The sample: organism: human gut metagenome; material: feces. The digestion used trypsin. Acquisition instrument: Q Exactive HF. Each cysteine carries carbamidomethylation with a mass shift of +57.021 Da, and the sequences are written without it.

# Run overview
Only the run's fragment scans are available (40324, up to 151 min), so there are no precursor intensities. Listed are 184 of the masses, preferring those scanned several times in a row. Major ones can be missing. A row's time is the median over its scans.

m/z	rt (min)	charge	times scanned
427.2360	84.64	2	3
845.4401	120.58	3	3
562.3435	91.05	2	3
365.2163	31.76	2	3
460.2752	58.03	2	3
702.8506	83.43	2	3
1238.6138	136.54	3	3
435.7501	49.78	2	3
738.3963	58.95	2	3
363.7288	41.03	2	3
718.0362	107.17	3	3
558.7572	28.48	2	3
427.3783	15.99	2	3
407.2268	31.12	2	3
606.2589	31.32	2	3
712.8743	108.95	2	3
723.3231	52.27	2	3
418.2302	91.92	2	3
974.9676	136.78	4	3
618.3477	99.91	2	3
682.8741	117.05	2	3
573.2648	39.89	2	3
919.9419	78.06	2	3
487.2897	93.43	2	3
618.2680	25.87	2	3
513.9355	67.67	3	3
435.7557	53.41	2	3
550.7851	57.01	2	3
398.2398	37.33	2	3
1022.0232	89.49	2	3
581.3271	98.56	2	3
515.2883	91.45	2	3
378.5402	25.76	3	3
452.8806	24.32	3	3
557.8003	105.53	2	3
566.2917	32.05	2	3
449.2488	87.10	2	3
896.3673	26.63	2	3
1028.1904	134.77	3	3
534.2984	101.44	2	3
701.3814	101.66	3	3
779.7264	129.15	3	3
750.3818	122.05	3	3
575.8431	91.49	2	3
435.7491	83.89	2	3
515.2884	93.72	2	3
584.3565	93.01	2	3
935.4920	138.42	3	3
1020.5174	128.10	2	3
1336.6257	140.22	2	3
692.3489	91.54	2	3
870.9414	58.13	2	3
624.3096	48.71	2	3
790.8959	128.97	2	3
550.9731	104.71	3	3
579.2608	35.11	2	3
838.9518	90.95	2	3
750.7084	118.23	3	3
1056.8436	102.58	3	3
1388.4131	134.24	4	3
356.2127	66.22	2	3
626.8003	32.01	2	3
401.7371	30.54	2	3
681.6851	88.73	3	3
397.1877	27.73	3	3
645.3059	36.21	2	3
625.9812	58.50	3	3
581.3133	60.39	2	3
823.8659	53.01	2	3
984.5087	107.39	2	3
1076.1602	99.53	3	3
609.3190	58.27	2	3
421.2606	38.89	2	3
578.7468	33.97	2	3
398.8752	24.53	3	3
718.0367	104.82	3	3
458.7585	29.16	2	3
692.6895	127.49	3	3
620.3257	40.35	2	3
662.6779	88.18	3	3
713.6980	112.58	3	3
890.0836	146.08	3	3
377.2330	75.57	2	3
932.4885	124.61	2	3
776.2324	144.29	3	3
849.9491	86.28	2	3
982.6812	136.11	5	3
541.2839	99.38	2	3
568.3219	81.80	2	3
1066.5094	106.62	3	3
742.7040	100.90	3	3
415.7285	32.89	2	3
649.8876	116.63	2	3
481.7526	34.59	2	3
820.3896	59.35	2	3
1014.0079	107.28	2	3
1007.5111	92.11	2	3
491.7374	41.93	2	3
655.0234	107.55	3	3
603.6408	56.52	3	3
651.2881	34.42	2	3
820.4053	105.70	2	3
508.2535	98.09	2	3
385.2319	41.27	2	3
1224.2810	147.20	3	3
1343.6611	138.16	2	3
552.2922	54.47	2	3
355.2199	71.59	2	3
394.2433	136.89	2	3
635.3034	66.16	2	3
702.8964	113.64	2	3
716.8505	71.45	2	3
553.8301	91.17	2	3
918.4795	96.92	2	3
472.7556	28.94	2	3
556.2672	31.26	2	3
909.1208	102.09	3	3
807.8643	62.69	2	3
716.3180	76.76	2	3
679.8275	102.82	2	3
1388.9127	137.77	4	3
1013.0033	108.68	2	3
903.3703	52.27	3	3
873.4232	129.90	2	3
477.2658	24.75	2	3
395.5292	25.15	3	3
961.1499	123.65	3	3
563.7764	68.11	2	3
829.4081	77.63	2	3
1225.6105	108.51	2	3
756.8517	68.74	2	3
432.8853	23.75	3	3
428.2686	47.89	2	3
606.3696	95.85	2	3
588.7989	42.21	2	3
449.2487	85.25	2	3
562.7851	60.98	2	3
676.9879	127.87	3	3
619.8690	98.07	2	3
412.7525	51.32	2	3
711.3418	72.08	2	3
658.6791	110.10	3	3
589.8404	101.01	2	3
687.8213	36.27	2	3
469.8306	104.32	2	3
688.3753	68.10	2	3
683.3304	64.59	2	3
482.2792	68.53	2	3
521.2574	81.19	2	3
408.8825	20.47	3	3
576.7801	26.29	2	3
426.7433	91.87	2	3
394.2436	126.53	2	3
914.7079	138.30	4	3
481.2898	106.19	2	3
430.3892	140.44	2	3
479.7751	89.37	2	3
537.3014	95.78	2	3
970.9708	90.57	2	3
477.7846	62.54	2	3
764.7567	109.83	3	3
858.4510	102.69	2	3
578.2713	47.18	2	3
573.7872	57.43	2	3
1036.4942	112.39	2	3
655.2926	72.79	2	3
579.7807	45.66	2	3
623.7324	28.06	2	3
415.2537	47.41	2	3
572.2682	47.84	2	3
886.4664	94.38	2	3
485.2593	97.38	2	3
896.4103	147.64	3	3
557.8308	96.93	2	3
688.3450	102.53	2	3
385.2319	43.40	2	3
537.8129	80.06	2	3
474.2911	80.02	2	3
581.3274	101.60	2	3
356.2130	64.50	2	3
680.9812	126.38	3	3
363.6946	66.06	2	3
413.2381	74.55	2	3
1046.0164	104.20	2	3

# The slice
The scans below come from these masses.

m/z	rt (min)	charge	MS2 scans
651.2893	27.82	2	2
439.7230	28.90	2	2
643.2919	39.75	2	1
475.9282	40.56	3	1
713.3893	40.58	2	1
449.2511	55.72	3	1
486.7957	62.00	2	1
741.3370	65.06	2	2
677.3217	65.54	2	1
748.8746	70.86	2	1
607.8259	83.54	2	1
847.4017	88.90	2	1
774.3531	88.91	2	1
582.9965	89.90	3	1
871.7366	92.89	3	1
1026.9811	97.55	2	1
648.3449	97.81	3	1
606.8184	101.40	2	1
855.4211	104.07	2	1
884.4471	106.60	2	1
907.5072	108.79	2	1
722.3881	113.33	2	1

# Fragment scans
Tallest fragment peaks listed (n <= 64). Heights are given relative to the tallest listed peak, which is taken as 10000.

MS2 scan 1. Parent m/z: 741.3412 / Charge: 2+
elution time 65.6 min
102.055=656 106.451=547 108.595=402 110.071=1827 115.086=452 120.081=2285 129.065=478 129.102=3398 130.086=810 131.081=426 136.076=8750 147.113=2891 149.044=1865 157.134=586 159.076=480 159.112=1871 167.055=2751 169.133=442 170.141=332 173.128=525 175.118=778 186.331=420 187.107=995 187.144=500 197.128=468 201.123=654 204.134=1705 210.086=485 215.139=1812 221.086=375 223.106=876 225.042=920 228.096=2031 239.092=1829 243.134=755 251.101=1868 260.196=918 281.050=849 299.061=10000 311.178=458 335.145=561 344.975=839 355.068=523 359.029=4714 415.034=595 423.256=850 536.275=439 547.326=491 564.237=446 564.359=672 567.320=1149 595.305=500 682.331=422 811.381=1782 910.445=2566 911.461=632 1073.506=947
Candidate sequences:
#1 ASSYYVEN[Deamidated]GSYLK (prob. 0.98)
Annotation:
- 147.113: y1
- 260.196: y2
- 423.256: y3
- 567.320: y5
- 682.331: y6
- 811.381: y7
- 910.445: y8
- 1073.506: y9
- 159.076: b2
- 129.102: y1-H2O
- 130.086: y1-NH3
- 228.096: b3-H2O
- 131.081: a2
- 102.055: imm E
- 136.076: imm Y
- 911.461: y8 M+1

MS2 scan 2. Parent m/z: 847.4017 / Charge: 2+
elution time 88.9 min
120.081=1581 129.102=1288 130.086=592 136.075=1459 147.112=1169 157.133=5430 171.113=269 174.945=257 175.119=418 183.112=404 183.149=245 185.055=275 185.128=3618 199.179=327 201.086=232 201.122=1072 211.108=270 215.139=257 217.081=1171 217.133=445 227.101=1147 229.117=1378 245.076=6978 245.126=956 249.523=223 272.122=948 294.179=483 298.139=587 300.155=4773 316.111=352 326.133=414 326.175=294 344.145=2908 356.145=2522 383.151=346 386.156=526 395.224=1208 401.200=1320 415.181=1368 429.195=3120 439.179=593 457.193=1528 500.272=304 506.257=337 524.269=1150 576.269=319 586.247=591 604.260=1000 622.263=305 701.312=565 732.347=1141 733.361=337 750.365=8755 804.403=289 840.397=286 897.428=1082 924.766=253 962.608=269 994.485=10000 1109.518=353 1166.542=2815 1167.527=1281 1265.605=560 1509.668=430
Candidate sequences:
#1 AIDEVGDPFPEETFK (prob. 0.99)
Annotation:
- 147.112: y1
- 294.179: y2
- 395.224: y3
- 524.269: y4
- 750.365: y6
- 897.428: y7
- 994.485: y8
- 1109.518: y9
- 1166.542: y10
- 1265.605: y11
- 1509.668: y13
- 185.128: b2
- 300.155: b3
- 429.195: b4
- 129.102: y1-H2O
- 130.086: y1-NH3
- 506.257: y4-H2O
- 732.347: y6-H2O
- 157.133: a2
- 401.200: a4
- 201.122: ID-CO internal
- 217.081: DE-CO internal
- 217.133: PF-CO internal
- 227.101: PE internal
- 229.117: ID internal
- 245.076: DE internal
- 245.126: PF internal
- 272.122: VGD internal
- 326.133: DEV-H2O internal
- 344.145: DEV internal
- 356.145: PEE internal
- 457.193: PEET internal
- 604.260: PEETF internal
- 701.312: PFPEET internal
- 120.081: imm F
- 733.361: y6-H2O M+1
- 1167.527: y10 M+1

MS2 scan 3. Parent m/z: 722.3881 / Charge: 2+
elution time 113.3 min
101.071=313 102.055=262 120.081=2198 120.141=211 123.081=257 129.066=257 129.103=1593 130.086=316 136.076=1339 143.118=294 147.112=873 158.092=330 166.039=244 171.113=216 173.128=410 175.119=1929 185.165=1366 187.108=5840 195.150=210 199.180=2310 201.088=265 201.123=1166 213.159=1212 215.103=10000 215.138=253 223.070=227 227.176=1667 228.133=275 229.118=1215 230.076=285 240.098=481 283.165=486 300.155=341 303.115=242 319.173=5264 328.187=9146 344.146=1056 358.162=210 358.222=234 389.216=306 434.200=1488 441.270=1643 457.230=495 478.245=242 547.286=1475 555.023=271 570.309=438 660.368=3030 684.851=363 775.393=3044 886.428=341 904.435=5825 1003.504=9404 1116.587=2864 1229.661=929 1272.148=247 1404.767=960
Candidate sequences:
#1 DVLIVEDIIDSGR (prob. 0.99)
Annotation:
- 175.119: y1
- 319.173: y3
- 434.200: y4
- 547.286: y5
- 660.368: y6
- 775.393: y7
- 904.435: y8
- 1003.504: y9
- 1116.587: y10
- 1229.661: y11
- 215.103: b2
- 328.187: b3
- 441.270: b4
- 158.092: y1-NH3
- 886.428: y8-H2O
- 187.108: a2
- 185.165: VL-CO internal
- 199.180: LI-CO internal
- 201.123: VE-CO internal
- 213.159: VL internal
- 227.176: LI internal
- 229.118: VE internal
- 344.146: VED internal
- 358.162: EDI internal
- 457.230: IVED internal
- 102.055: imm E

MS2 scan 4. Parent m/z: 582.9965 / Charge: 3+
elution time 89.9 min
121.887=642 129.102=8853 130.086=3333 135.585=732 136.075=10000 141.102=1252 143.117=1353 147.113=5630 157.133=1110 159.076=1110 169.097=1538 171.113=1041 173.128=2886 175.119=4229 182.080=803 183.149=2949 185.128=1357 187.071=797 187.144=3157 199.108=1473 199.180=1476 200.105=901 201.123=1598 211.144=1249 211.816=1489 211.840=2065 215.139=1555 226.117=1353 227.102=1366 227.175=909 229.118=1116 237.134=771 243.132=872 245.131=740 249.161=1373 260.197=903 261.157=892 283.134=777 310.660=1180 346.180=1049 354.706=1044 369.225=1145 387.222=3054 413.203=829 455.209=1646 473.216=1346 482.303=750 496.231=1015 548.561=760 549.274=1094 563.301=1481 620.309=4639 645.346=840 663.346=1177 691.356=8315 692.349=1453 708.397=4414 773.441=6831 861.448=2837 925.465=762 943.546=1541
Candidate sequences:
#1 HVSPAGAAIGLPLSDTLK (prob. 0.99)
Annotation:
- 147.113: y1
- 260.197: y2
- 563.301: y5
- 773.441: y7
- 387.222: y7^2
- 943.546: y9
- 237.134: b2
- 549.274: b6
- 620.309: b7
- 310.660: b7^2
- 691.356: b8
- 346.180: b8^2
- 861.448: b10
- 129.102: y1-H2O
- 130.086: y1-NH3
- 663.346: a8
- 200.105: AGA internal
- 226.117: PAG internal
- 413.203: PLSD internal
- 692.349: b8 M+1

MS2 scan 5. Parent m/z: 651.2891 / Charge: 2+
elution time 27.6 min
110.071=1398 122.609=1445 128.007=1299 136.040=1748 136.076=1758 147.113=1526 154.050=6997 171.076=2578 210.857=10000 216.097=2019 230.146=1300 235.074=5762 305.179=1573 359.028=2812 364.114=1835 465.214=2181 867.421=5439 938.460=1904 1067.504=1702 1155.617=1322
Candidate sequences:
#1 SM[Oxidation]EASTTLCGTK (prob. 0.99)
Annotation:
- 147.113: y1
- 305.179: y3
- 465.214: y4
- 867.421: y8
- 938.460: y9
- 1067.504: y10
- 235.074: b2
- 364.114: b3
- 230.146: y2-H2O
- 171.076: b2-CH4SO

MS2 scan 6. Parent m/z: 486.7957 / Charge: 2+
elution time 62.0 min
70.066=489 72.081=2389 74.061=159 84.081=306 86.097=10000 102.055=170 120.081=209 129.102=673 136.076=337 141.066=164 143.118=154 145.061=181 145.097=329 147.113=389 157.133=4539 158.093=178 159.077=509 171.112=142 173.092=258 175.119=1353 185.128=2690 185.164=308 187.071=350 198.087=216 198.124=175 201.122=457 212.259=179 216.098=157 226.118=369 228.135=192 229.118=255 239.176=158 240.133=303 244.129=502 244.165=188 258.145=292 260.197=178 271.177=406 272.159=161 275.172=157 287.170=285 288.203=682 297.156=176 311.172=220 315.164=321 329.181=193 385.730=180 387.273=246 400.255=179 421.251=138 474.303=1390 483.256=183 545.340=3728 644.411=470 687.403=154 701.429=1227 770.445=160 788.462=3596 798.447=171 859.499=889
Candidate sequences:
#1 LASGVASVLR (prob. 0.99)
Annotation:
- 175.119: y1
- 288.203: y2
- 387.273: y3
- 474.303: y4
- 545.340: y5
- 644.411: y6
- 701.429: y7
- 788.462: y8
- 859.499: y9
- 185.128: b2
- 272.159: b3
- 329.181: b4
- 158.093: y1-NH3
- 271.177: y2-NH3
- 770.445: y8-H2O
- 385.730: y8-H2O^2
- 421.251: y9-H2O^2
- 311.172: b4-H2O
- 157.133: a2
- 244.165: a3
- 141.066: AS-H2O internal
- 143.118: VA-CO internal
- 145.061: SG internal
- 159.077: AS internal
- 171.112: VA internal
- 198.087: ASG-H2O internal
- 216.098: ASG internal
- 226.118: SGV-H2O internal
- 228.135: GVA internal
- 240.133: VAS-H2O internal
- 244.129: SGV internal
- 258.145: VAS internal
- 315.164: ASGV internal
- 72.081: imm V
- 86.097: imm L/I

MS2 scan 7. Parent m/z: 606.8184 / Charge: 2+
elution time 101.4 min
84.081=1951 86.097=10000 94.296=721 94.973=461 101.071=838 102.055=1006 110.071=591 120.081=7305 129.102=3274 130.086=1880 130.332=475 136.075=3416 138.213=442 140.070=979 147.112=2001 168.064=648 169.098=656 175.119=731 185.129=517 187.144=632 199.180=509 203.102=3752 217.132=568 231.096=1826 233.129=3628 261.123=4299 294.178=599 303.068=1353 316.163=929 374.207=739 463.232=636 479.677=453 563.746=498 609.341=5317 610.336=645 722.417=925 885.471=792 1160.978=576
Candidate sequences:
#1 TEPYIPAFFK (prob. 0.99)
Annotation:
- 147.112: y1
- 294.178: y2
- 609.341: y5
- 722.417: y6
- 885.471: y7
- 231.096: b2
- 129.102: y1-H2O
- 130.086: y1-NH3
- 203.102: a2
- 169.098: PA internal
- 233.129: PY-CO internal
- 261.123: PY internal
- 316.163: PAF internal
- 374.207: PYI internal
- 463.232: PAFF internal
- 84.081: imm K-NH3
- 86.097: imm L/I
- 102.055: imm E
- 120.081: imm F
- 136.075: imm Y
- 610.336: y5 M+1

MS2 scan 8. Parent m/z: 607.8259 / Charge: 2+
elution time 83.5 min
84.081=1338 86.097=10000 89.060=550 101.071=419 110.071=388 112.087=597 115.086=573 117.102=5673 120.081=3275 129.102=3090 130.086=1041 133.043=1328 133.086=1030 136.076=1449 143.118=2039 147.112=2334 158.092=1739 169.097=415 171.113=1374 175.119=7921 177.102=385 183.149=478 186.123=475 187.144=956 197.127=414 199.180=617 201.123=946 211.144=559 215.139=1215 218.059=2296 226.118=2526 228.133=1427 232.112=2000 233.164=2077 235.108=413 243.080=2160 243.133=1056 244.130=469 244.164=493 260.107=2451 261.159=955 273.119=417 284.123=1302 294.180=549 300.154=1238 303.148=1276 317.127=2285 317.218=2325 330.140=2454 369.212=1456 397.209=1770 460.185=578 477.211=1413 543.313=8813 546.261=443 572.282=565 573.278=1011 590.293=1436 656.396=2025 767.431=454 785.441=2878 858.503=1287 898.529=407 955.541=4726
Candidate sequences:
#1 VCGIELPEGLK (prob. 0.99)
Annotation:
- 147.112: y1
- 317.218: y3
- 543.313: y5
- 656.396: y6
- 785.441: y7
- 898.529: y8
- 955.541: y9
- 260.107: b2
- 317.127: b3
- 129.102: y1-H2O
- 130.086: y1-NH3
- 767.431: y7-H2O
- 232.112: a2
- 284.123: PEG internal
- 300.154: GIE internal
- 397.209: LPEG internal
- 460.185: CGIE internal
- 84.081: imm K-NH3
- 86.097: imm L/I
- 133.043: imm C(cam)

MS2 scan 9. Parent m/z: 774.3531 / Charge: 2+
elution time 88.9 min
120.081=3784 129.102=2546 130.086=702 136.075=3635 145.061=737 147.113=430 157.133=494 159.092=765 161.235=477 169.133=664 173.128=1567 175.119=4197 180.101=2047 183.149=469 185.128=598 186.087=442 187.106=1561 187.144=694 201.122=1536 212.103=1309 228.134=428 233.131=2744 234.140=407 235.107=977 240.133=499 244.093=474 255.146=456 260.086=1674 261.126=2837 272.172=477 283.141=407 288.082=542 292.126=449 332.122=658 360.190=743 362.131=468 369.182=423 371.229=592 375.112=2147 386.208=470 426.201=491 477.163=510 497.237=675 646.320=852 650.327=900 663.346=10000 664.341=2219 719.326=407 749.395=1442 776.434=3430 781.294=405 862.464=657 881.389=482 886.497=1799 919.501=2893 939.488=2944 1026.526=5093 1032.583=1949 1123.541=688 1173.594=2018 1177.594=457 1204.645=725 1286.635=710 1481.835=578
Candidate sequences:
#1 SGDDFSYIPYVER (prob. 0.99)
Annotation:
- 175.119: y1
- 663.346: y5
- 776.434: y6
- 939.488: y7
- 1026.526: y8
- 1173.594: y9
- 145.061: b2
- 260.086: b3
- 375.112: b4
- 386.208: y3-NH3
- 646.320: y5-NH3
- 233.131: PY-CO internal
- 235.107: FS internal
- 261.126: PY internal
- 288.082: GDD internal
- 360.190: PYV internal
- 120.081: imm F
- 136.075: imm Y
- 234.140: PY-CO internal M+1
- 664.341: y5 M+1

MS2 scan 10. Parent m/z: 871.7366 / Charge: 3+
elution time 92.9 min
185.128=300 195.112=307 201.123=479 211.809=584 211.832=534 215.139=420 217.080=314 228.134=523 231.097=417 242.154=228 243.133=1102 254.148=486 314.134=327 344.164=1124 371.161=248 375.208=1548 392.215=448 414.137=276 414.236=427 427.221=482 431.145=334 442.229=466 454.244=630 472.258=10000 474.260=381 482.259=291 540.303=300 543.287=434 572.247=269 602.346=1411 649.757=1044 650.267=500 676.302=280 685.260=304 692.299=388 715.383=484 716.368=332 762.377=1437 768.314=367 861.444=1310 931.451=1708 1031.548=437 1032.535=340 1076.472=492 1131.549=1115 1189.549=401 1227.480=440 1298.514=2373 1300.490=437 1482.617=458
Candidate sequences:
#1 IEQCPHMSDEALASLSEATAPPMK (prob. 0.90)
Annotation:
- 375.208: y3
- 472.258: y4
- 543.287: y5
- 715.383: y7
- 931.451: y9
- 1131.549: y11
- 243.133: b2
- 1227.480: b10
- 1298.514: b11
- 649.757: b11^2
- 1482.617: b13
- 454.244: y4-H2O
- 215.139: a2
- 185.128: AL internal
- 195.112: PP internal
- 201.123: SL internal
- 217.080: SE internal
- 650.267: b11^2 M+1

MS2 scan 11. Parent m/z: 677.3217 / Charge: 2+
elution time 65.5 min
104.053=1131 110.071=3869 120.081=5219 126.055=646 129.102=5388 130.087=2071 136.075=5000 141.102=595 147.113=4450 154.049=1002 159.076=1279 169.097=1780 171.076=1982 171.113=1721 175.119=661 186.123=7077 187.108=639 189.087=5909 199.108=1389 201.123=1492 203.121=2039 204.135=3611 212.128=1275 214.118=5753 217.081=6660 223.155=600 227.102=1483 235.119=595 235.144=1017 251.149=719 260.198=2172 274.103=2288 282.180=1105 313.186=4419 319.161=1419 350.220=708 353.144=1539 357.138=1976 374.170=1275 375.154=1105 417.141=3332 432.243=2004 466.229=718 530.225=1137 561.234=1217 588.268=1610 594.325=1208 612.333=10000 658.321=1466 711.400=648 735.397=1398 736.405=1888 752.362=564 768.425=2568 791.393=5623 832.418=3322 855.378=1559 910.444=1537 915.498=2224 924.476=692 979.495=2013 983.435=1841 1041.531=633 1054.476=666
Candidate sequences:
#1 SEGTFGVPM[Oxidation]GDLK (prob. 0.99)
Annotation:
- 147.113: y1
- 260.198: y2
- 432.243: y4
- 832.418: y8
- 979.495: y9
- 217.081: b2
- 274.103: b3
- 375.154: b4
- 129.102: y1-H2O
- 130.087: y1-NH3
- 612.333: y6-CH4SO
- 658.321: y6-H2O
- 711.400: y7-CH4SO
- 768.425: y8-CH4SO
- 915.498: y9-CH4SO
- 357.138: b4-H2O
- 561.234: b6-H2O
- 189.087: a2
- 417.141: PM[Oxidation]GD internal
- 530.225: PM[Oxidation]GDL internal
- 104.053: imm M
- 120.081: imm F

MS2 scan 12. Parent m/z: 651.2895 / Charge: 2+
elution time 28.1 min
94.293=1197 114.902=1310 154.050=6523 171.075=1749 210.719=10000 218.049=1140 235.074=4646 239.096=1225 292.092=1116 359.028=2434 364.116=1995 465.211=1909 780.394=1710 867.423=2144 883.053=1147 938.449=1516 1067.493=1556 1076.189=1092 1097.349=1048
Same precursor as scan 5. Recurring here: that scan's b2, b3, y4, y8, y9 and y10.
Candidate sequences:
#1 SM[Oxidation]EASTTLCGTK (prob. 0.90)
Annotation:
- 465.211: y4
- 780.394: y7
- 867.423: y8
- 938.449: y9
- 1067.493: y10
- 235.074: b2
- 364.116: b3
- 171.075: b2-CH4SO

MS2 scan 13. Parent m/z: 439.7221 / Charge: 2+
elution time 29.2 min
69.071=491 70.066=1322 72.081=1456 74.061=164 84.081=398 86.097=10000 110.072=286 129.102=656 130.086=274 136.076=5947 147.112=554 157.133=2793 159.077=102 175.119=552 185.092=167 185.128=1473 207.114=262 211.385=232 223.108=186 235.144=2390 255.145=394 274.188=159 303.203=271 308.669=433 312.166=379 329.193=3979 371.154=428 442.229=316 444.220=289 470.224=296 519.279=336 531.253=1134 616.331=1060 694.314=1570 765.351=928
Candidate sequences:
#1 IAYSDGPR (prob. 0.99)
Annotation:
- 175.119: y1
- 329.193: y3
- 444.220: y4
- 531.253: y5
- 694.314: y6
- 765.351: y7
- 185.128: b2
- 255.145: y2-NH3
- 312.166: y3-NH3
- 157.133: a2
- 70.066: imm P
- 86.097: imm L/I
- 136.076: imm Y

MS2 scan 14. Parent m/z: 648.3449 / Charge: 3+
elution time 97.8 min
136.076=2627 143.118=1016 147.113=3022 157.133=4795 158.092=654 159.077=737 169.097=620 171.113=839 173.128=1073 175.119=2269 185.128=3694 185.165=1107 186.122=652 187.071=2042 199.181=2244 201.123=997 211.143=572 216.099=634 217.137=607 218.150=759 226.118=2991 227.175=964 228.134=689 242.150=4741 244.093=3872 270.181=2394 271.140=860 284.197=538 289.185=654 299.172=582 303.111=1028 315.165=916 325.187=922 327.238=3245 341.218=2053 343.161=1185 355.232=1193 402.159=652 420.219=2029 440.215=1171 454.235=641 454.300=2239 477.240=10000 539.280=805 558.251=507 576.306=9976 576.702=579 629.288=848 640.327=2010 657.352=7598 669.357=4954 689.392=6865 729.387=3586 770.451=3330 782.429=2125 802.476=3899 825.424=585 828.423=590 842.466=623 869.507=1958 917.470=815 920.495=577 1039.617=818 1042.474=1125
Candidate sequences:
#1 DAGVTNADLGQVLLVGGSTR (prob. 0.99)
Annotation:
- 175.119: y1
- 420.219: y4
- 477.240: y5
- 576.306: y6
- 689.392: y7
- 802.476: y8
- 187.071: b2
- 244.093: b3
- 343.161: b4
- 558.251: b6
- 629.288: b7
- 1042.474: b11
- 158.092: y1-NH3
- 159.077: a2
- 216.099: a3
- 315.165: a4
- 228.134: AGV internal
- 270.181: LVG internal
- 299.172: LGQ internal
- 341.218: QVL internal
- 402.159: TNAD internal
- 454.300: QVLL internal

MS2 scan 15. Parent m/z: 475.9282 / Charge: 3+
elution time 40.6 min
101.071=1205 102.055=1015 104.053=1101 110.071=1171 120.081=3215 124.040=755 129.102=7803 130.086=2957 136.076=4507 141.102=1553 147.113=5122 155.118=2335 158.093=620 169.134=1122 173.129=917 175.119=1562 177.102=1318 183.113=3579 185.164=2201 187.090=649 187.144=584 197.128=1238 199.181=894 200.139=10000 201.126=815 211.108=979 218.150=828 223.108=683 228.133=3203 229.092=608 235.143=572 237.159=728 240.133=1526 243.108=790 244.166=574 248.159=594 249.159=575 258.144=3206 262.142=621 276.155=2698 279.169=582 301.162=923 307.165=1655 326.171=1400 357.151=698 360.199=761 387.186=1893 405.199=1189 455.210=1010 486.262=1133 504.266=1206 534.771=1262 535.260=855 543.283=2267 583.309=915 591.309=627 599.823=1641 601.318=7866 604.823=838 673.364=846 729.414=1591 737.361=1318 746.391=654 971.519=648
Candidate sequences:
#1 NLLNNQKPVEEK (prob. 0.99)
Annotation:
- 147.113: y1
- 276.155: y2
- 405.199: y3
- 504.266: y4
- 601.318: y5
- 301.162: y5^2
- 729.414: y6
- 971.519: y8
- 486.262: y8^2
- 543.283: y9^2
- 599.823: y10^2
- 228.133: b2
- 129.102: y1-H2O
- 130.086: y1-NH3
- 258.144: y2-H2O
- 387.186: y3-H2O
- 583.309: y5-H2O
- 534.771: y9-NH3^2
- 591.309: y10-NH3^2
- 211.108: b2-NH3
- 200.139: a2
- 169.134: PV-CO internal
- 197.128: PV internal
- 229.092: NN internal
- 243.108: NQ internal
- 326.171: PVE internal
- 357.151: NNQ internal
- 455.210: PVEE internal
- 101.071: imm Q
- 102.055: imm E

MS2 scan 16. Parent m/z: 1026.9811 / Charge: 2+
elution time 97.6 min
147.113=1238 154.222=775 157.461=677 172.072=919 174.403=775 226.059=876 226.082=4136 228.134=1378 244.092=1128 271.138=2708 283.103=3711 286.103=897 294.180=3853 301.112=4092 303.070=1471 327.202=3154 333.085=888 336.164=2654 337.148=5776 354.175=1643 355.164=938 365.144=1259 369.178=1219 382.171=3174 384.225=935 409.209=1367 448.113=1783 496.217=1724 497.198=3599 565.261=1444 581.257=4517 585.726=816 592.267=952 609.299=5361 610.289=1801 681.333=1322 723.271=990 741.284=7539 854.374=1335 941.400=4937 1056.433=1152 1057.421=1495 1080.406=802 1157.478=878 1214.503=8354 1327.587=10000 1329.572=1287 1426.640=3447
Candidate sequences:
#1 ENGVNLVLGTDSICGDDFK (prob. 0.99)
Annotation:
- 147.113: y1
- 294.180: y2
- 409.209: y3
- 581.257: y5
- 741.284: y6
- 854.374: y7
- 941.400: y8
- 1056.433: y9
- 1157.478: y10
- 1214.503: y11
- 1327.587: y12
- 1426.640: y13
- 244.092: b2
- 301.112: b3
- 723.271: y6-H2O
- 226.082: b2-H2O
- 283.103: b3-H2O
- 382.171: b4-H2O
- 496.217: b5-H2O
- 497.198: b5-NH3
- 609.299: b6-H2O
- 610.289: b6-NH3
- 172.072: NG internal
- 228.134: NL internal
- 271.138: NGV internal
- 327.202: VNL internal
- 333.085: CGD internal
- 384.225: GVNL internal
- 448.113: CGDD internal
- 1057.421: y9 M+1

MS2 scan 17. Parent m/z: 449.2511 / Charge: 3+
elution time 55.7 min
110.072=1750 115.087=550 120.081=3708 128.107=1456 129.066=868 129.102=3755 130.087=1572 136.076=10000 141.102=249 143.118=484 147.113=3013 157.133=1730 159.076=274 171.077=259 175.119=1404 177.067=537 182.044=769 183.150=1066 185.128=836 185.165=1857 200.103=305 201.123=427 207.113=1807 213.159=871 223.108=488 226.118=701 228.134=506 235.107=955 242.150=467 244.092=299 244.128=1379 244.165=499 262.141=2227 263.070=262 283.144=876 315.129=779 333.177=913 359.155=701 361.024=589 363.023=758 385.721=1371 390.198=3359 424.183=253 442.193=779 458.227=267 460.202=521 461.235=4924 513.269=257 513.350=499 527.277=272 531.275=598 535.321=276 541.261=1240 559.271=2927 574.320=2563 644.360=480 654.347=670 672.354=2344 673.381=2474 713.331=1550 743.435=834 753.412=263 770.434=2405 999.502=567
Candidate sequences:
#1 KDDTVIVIAGADK at M+1 (prob. 0.99)
Annotation:
- 147.113: y1
- 262.141: y2
- 333.177: y3
- 390.198: y4
- 461.235: y5
- 574.320: y6
- 673.381: y7
- 244.128: b2
- 359.155: b3
- 460.202: b4
- 559.271: b5
- 672.354: b6
- 129.102: y1-H2O
- 130.087: y1-NH3
- 226.118: b2-H2O
- 171.077: b3-H2O^2
- 442.193: b4-H2O
- 541.261: b5-H2O
- 654.347: b6-H2O
- 753.412: b7-H2O
- 531.275: a5
- 644.360: a6
- 200.103: AGA internal
- 242.150: IAG internal
- 244.092: GAD internal
- 315.129: AGAD internal

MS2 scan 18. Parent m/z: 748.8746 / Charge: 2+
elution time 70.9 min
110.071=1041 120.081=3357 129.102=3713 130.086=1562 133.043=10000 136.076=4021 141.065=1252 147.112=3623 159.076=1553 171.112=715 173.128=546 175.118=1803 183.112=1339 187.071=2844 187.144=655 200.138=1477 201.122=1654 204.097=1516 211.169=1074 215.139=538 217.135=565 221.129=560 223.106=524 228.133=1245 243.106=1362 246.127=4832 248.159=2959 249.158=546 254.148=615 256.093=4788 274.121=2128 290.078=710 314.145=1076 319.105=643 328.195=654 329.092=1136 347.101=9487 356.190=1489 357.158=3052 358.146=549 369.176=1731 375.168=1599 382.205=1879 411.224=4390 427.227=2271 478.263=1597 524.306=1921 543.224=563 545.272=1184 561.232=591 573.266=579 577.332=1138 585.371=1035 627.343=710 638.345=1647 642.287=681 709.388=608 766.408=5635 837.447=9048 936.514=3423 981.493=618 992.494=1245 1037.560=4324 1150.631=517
Candidate sequences:
#1 GECLTVAGANLYTK (prob. 0.99)
Annotation:
- 147.112: y1
- 248.159: y2
- 411.224: y3
- 524.306: y4
- 638.345: y5
- 709.388: y6
- 766.408: y7
- 837.447: y8
- 936.514: y9
- 1037.560: y10
- 1150.631: y11
- 187.071: b2
- 347.101: b3
- 561.232: b5
- 129.102: y1-H2O
- 130.086: y1-NH3
- 329.092: b3-H2O
- 543.224: b5-H2O
- 642.287: b6-H2O
- 159.076: a2
- 319.105: a3
- 171.112: VA internal
- 173.128: TV-CO internal
- 183.112: TV-H2O internal
- 187.144: LT-CO internal
- 200.138: NL-CO internal
- 201.122: TV internal
- 215.139: LT internal
- 228.133: NL internal
- 243.106: GAN internal
- 246.127: CL-CO internal
- 274.121: CL internal
- 290.078: EC internal
- 314.145: AGAN internal
- 356.190: GANL internal
- 357.158: CLT-H2O internal
- 375.168: CLT internal
- 133.043: imm C(cam)
- 136.076: imm Y
- 249.158: y2 M+1

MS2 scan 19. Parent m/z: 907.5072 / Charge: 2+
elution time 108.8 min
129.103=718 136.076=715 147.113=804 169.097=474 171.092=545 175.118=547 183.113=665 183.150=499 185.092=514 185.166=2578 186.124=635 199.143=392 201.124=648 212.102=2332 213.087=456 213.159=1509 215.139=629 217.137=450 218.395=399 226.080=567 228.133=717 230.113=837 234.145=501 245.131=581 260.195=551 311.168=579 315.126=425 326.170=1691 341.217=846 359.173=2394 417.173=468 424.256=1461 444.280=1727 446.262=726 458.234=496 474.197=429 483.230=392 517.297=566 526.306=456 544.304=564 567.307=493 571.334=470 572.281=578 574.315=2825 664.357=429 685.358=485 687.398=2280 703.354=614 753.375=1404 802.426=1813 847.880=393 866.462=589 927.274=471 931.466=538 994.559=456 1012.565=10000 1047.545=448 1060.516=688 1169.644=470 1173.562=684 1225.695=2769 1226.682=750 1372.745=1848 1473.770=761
Candidate sequences:
#1 LVQTFGGVPLDLGAGELK (prob. 0.99)
Annotation:
- 147.113: y1
- 260.195: y2
- 446.262: y4
- 517.297: y5
- 574.315: y6
- 687.398: y7
- 1225.695: y13
- 1372.745: y14
- 1473.770: y15
- 213.159: b2
- 341.217: b3
- 703.354: b7
- 802.426: b8
- 1012.565: b10
- 129.103: y1-H2O
- 424.256: b4-H2O
- 571.334: b5-H2O
- 685.358: b7-H2O
- 994.559: b10-H2O
- 185.166: a2
- 212.102: QT-H2O internal
- 228.133: VQ internal
- 230.113: QT internal
- 311.168: GGVP internal
- 315.126: GAGE internal
- 326.170: PLD internal
- 567.307: PLDLGA internal
- 1226.682: y13 M+1

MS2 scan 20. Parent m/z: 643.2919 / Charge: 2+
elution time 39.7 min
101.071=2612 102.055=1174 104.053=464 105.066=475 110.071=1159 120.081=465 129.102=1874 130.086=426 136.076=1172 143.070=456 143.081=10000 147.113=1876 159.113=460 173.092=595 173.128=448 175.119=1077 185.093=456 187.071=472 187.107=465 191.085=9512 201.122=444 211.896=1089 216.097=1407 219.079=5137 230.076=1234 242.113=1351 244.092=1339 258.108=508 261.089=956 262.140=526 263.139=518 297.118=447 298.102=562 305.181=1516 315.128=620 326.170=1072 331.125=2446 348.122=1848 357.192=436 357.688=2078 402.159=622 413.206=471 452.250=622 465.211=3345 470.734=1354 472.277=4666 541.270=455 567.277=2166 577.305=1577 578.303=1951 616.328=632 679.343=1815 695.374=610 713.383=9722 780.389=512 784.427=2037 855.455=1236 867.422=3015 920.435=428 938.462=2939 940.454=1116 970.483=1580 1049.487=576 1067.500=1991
Against scan 5, the neutral mass is about 15.99 Da lighter. The peaks in common include scan 5's y1, y3, y4, y8, y9 and y10. Shifted by that mass: that scan's b2 to 219.079, b3 to 348.122.
Candidate sequences:
#1 SMEASTTLCGTK (prob. 0.99)
Annotation:
- 147.113: y1
- 305.181: y3
- 465.211: y4
- 679.343: y6
- 780.389: y7
- 867.422: y8
- 938.462: y9
- 1067.500: y10
- 219.079: b2
- 348.122: b3
- 129.102: y1-H2O
- 130.086: y1-NH3
- 1049.487: y10-H2O
- 191.085: a2
- 102.055: imm E
- 104.053: imm M

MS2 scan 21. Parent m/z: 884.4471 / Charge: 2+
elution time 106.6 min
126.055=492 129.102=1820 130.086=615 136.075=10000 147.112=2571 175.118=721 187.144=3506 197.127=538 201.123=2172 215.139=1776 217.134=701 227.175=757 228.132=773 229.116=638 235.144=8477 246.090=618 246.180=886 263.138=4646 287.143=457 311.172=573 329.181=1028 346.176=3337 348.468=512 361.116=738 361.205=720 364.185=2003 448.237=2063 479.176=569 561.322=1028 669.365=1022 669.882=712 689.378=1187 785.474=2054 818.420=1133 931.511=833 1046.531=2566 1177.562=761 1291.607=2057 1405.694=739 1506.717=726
Candidate sequences:
#1 YVTLNMDLEQLSDVK (prob. 0.99)
Annotation:
- 147.112: y1
- 246.180: y2
- 361.205: y3
- 448.237: y4
- 561.322: y5
- 689.378: y6
- 818.420: y7
- 931.511: y8
- 1046.531: y9
- 1177.562: y10
- 1291.607: y11
- 263.138: b2
- 364.185: b3
- 129.102: y1-H2O
- 130.086: y1-NH3
- 346.176: b3-H2O
- 235.144: a2
- 187.144: TL-CO internal
- 197.127: TL-H2O internal
- 201.123: VT internal
- 215.139: TL internal
- 228.132: LN internal
- 229.116: DL internal
- 246.090: NM internal
- 311.172: TLN-H2O internal
- 329.181: TLN internal
- 361.116: NMD internal
- 136.075: imm Y

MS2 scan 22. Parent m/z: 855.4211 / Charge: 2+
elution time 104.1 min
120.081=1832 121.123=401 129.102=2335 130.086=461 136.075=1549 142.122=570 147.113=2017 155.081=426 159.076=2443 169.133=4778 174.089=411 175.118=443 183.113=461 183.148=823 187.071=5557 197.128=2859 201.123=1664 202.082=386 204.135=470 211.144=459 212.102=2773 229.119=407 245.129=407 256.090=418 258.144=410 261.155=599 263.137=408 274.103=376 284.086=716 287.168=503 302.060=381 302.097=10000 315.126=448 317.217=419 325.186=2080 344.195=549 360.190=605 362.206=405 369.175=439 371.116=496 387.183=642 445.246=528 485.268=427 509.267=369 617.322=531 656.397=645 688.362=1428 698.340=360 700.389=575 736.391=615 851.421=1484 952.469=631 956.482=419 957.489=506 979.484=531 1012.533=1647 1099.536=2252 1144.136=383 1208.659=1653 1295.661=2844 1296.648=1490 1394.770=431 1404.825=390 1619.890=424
Candidate sequences:
#1 DADLPVFTYADQLNK (prob. 0.99)
Annotation:
- 147.113: y1
- 261.155: y2
- 617.322: y5
- 688.362: y6
- 851.421: y7
- 952.469: y8
- 1099.536: y9
- 1295.661: y11
- 187.071: b2
- 302.097: b3
- 129.102: y1-H2O
- 130.086: y1-NH3
- 485.268: y4-NH3
- 284.086: b3-H2O
- 159.076: a2
- 274.103: a3
- 169.133: PV-CO internal
- 183.148: LP-CO internal
- 197.128: PV internal
- 201.123: DL-CO internal
- 211.144: LP internal
- 229.119: DL internal
- 315.126: ADQ internal
- 344.195: PVF internal
- 445.246: PVFT internal
- 120.081: imm F
- 136.075: imm Y
- 1296.648: y11 M+1

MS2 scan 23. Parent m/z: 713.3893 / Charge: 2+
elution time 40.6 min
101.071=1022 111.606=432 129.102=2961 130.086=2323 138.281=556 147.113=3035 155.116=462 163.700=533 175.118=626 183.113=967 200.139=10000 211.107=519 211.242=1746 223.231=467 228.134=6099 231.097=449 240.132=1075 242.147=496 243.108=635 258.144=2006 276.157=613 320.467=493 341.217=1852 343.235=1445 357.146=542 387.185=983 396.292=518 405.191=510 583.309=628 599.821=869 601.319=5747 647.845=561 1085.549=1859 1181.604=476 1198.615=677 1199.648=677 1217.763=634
Same neutral mass as scan 15, in a different charge state and at about the same time. The peaks in common include that scan's b2, y1, y2, y3, y5 and y10^2.
Candidate sequences:
#1 NLLNNQKPVEEK (prob. 0.99)
Annotation:
- 147.113: y1
- 276.157: y2
- 405.191: y3
- 601.319: y5
- 1085.549: y9
- 1198.615: y10
- 599.821: y10^2
- 228.134: b2
- 341.217: b3
- 129.102: y1-H2O
- 130.086: y1-NH3
- 258.144: y2-H2O
- 387.185: y3-H2O
- 583.309: y5-H2O
- 1181.604: y10-NH3
- 647.845: y11-NH3^2
- 211.107: b2-NH3
- 200.139: a2
- 243.108: NQ internal
- 357.146: NNQ internal
- 101.071: imm Q

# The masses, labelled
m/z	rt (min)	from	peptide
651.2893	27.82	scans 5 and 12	SM[Oxidation]EASTTLCGTK
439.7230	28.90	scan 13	IAYSDGPR
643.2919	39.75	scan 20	SMEASTTLCGTK
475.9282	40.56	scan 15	NLLNNQKPVEEK
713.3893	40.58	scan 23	NLLNNQKPVEEK
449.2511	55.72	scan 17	KDDTVIVIAGADK at M+1
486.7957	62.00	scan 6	LASGVASVLR
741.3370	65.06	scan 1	ASSYYVEN[Deamidated]GSYLK
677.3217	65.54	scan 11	SEGTFGVPM[Oxidation]GDLK
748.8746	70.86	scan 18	GECLTVAGANLYTK
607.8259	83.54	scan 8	VCGIELPEGLK
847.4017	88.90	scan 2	AIDEVGDPFPEETFK
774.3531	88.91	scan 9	SGDDFSYIPYVER
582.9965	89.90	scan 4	HVSPAGAAIGLPLSDTLK
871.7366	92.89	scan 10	IEQCPHMSDEALASLSEATAPPMK
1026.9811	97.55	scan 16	ENGVNLVLGTDSICGDDFK
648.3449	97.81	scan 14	DAGVTNADLGQVLLVGGSTR
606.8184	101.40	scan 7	TEPYIPAFFK
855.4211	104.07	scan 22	DADLPVFTYADQLNK
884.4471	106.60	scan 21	YVTLNMDLEQLSDVK
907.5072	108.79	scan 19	LVQTFGGVPLDLGAGELK
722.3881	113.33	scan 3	DVLIVEDIIDSGR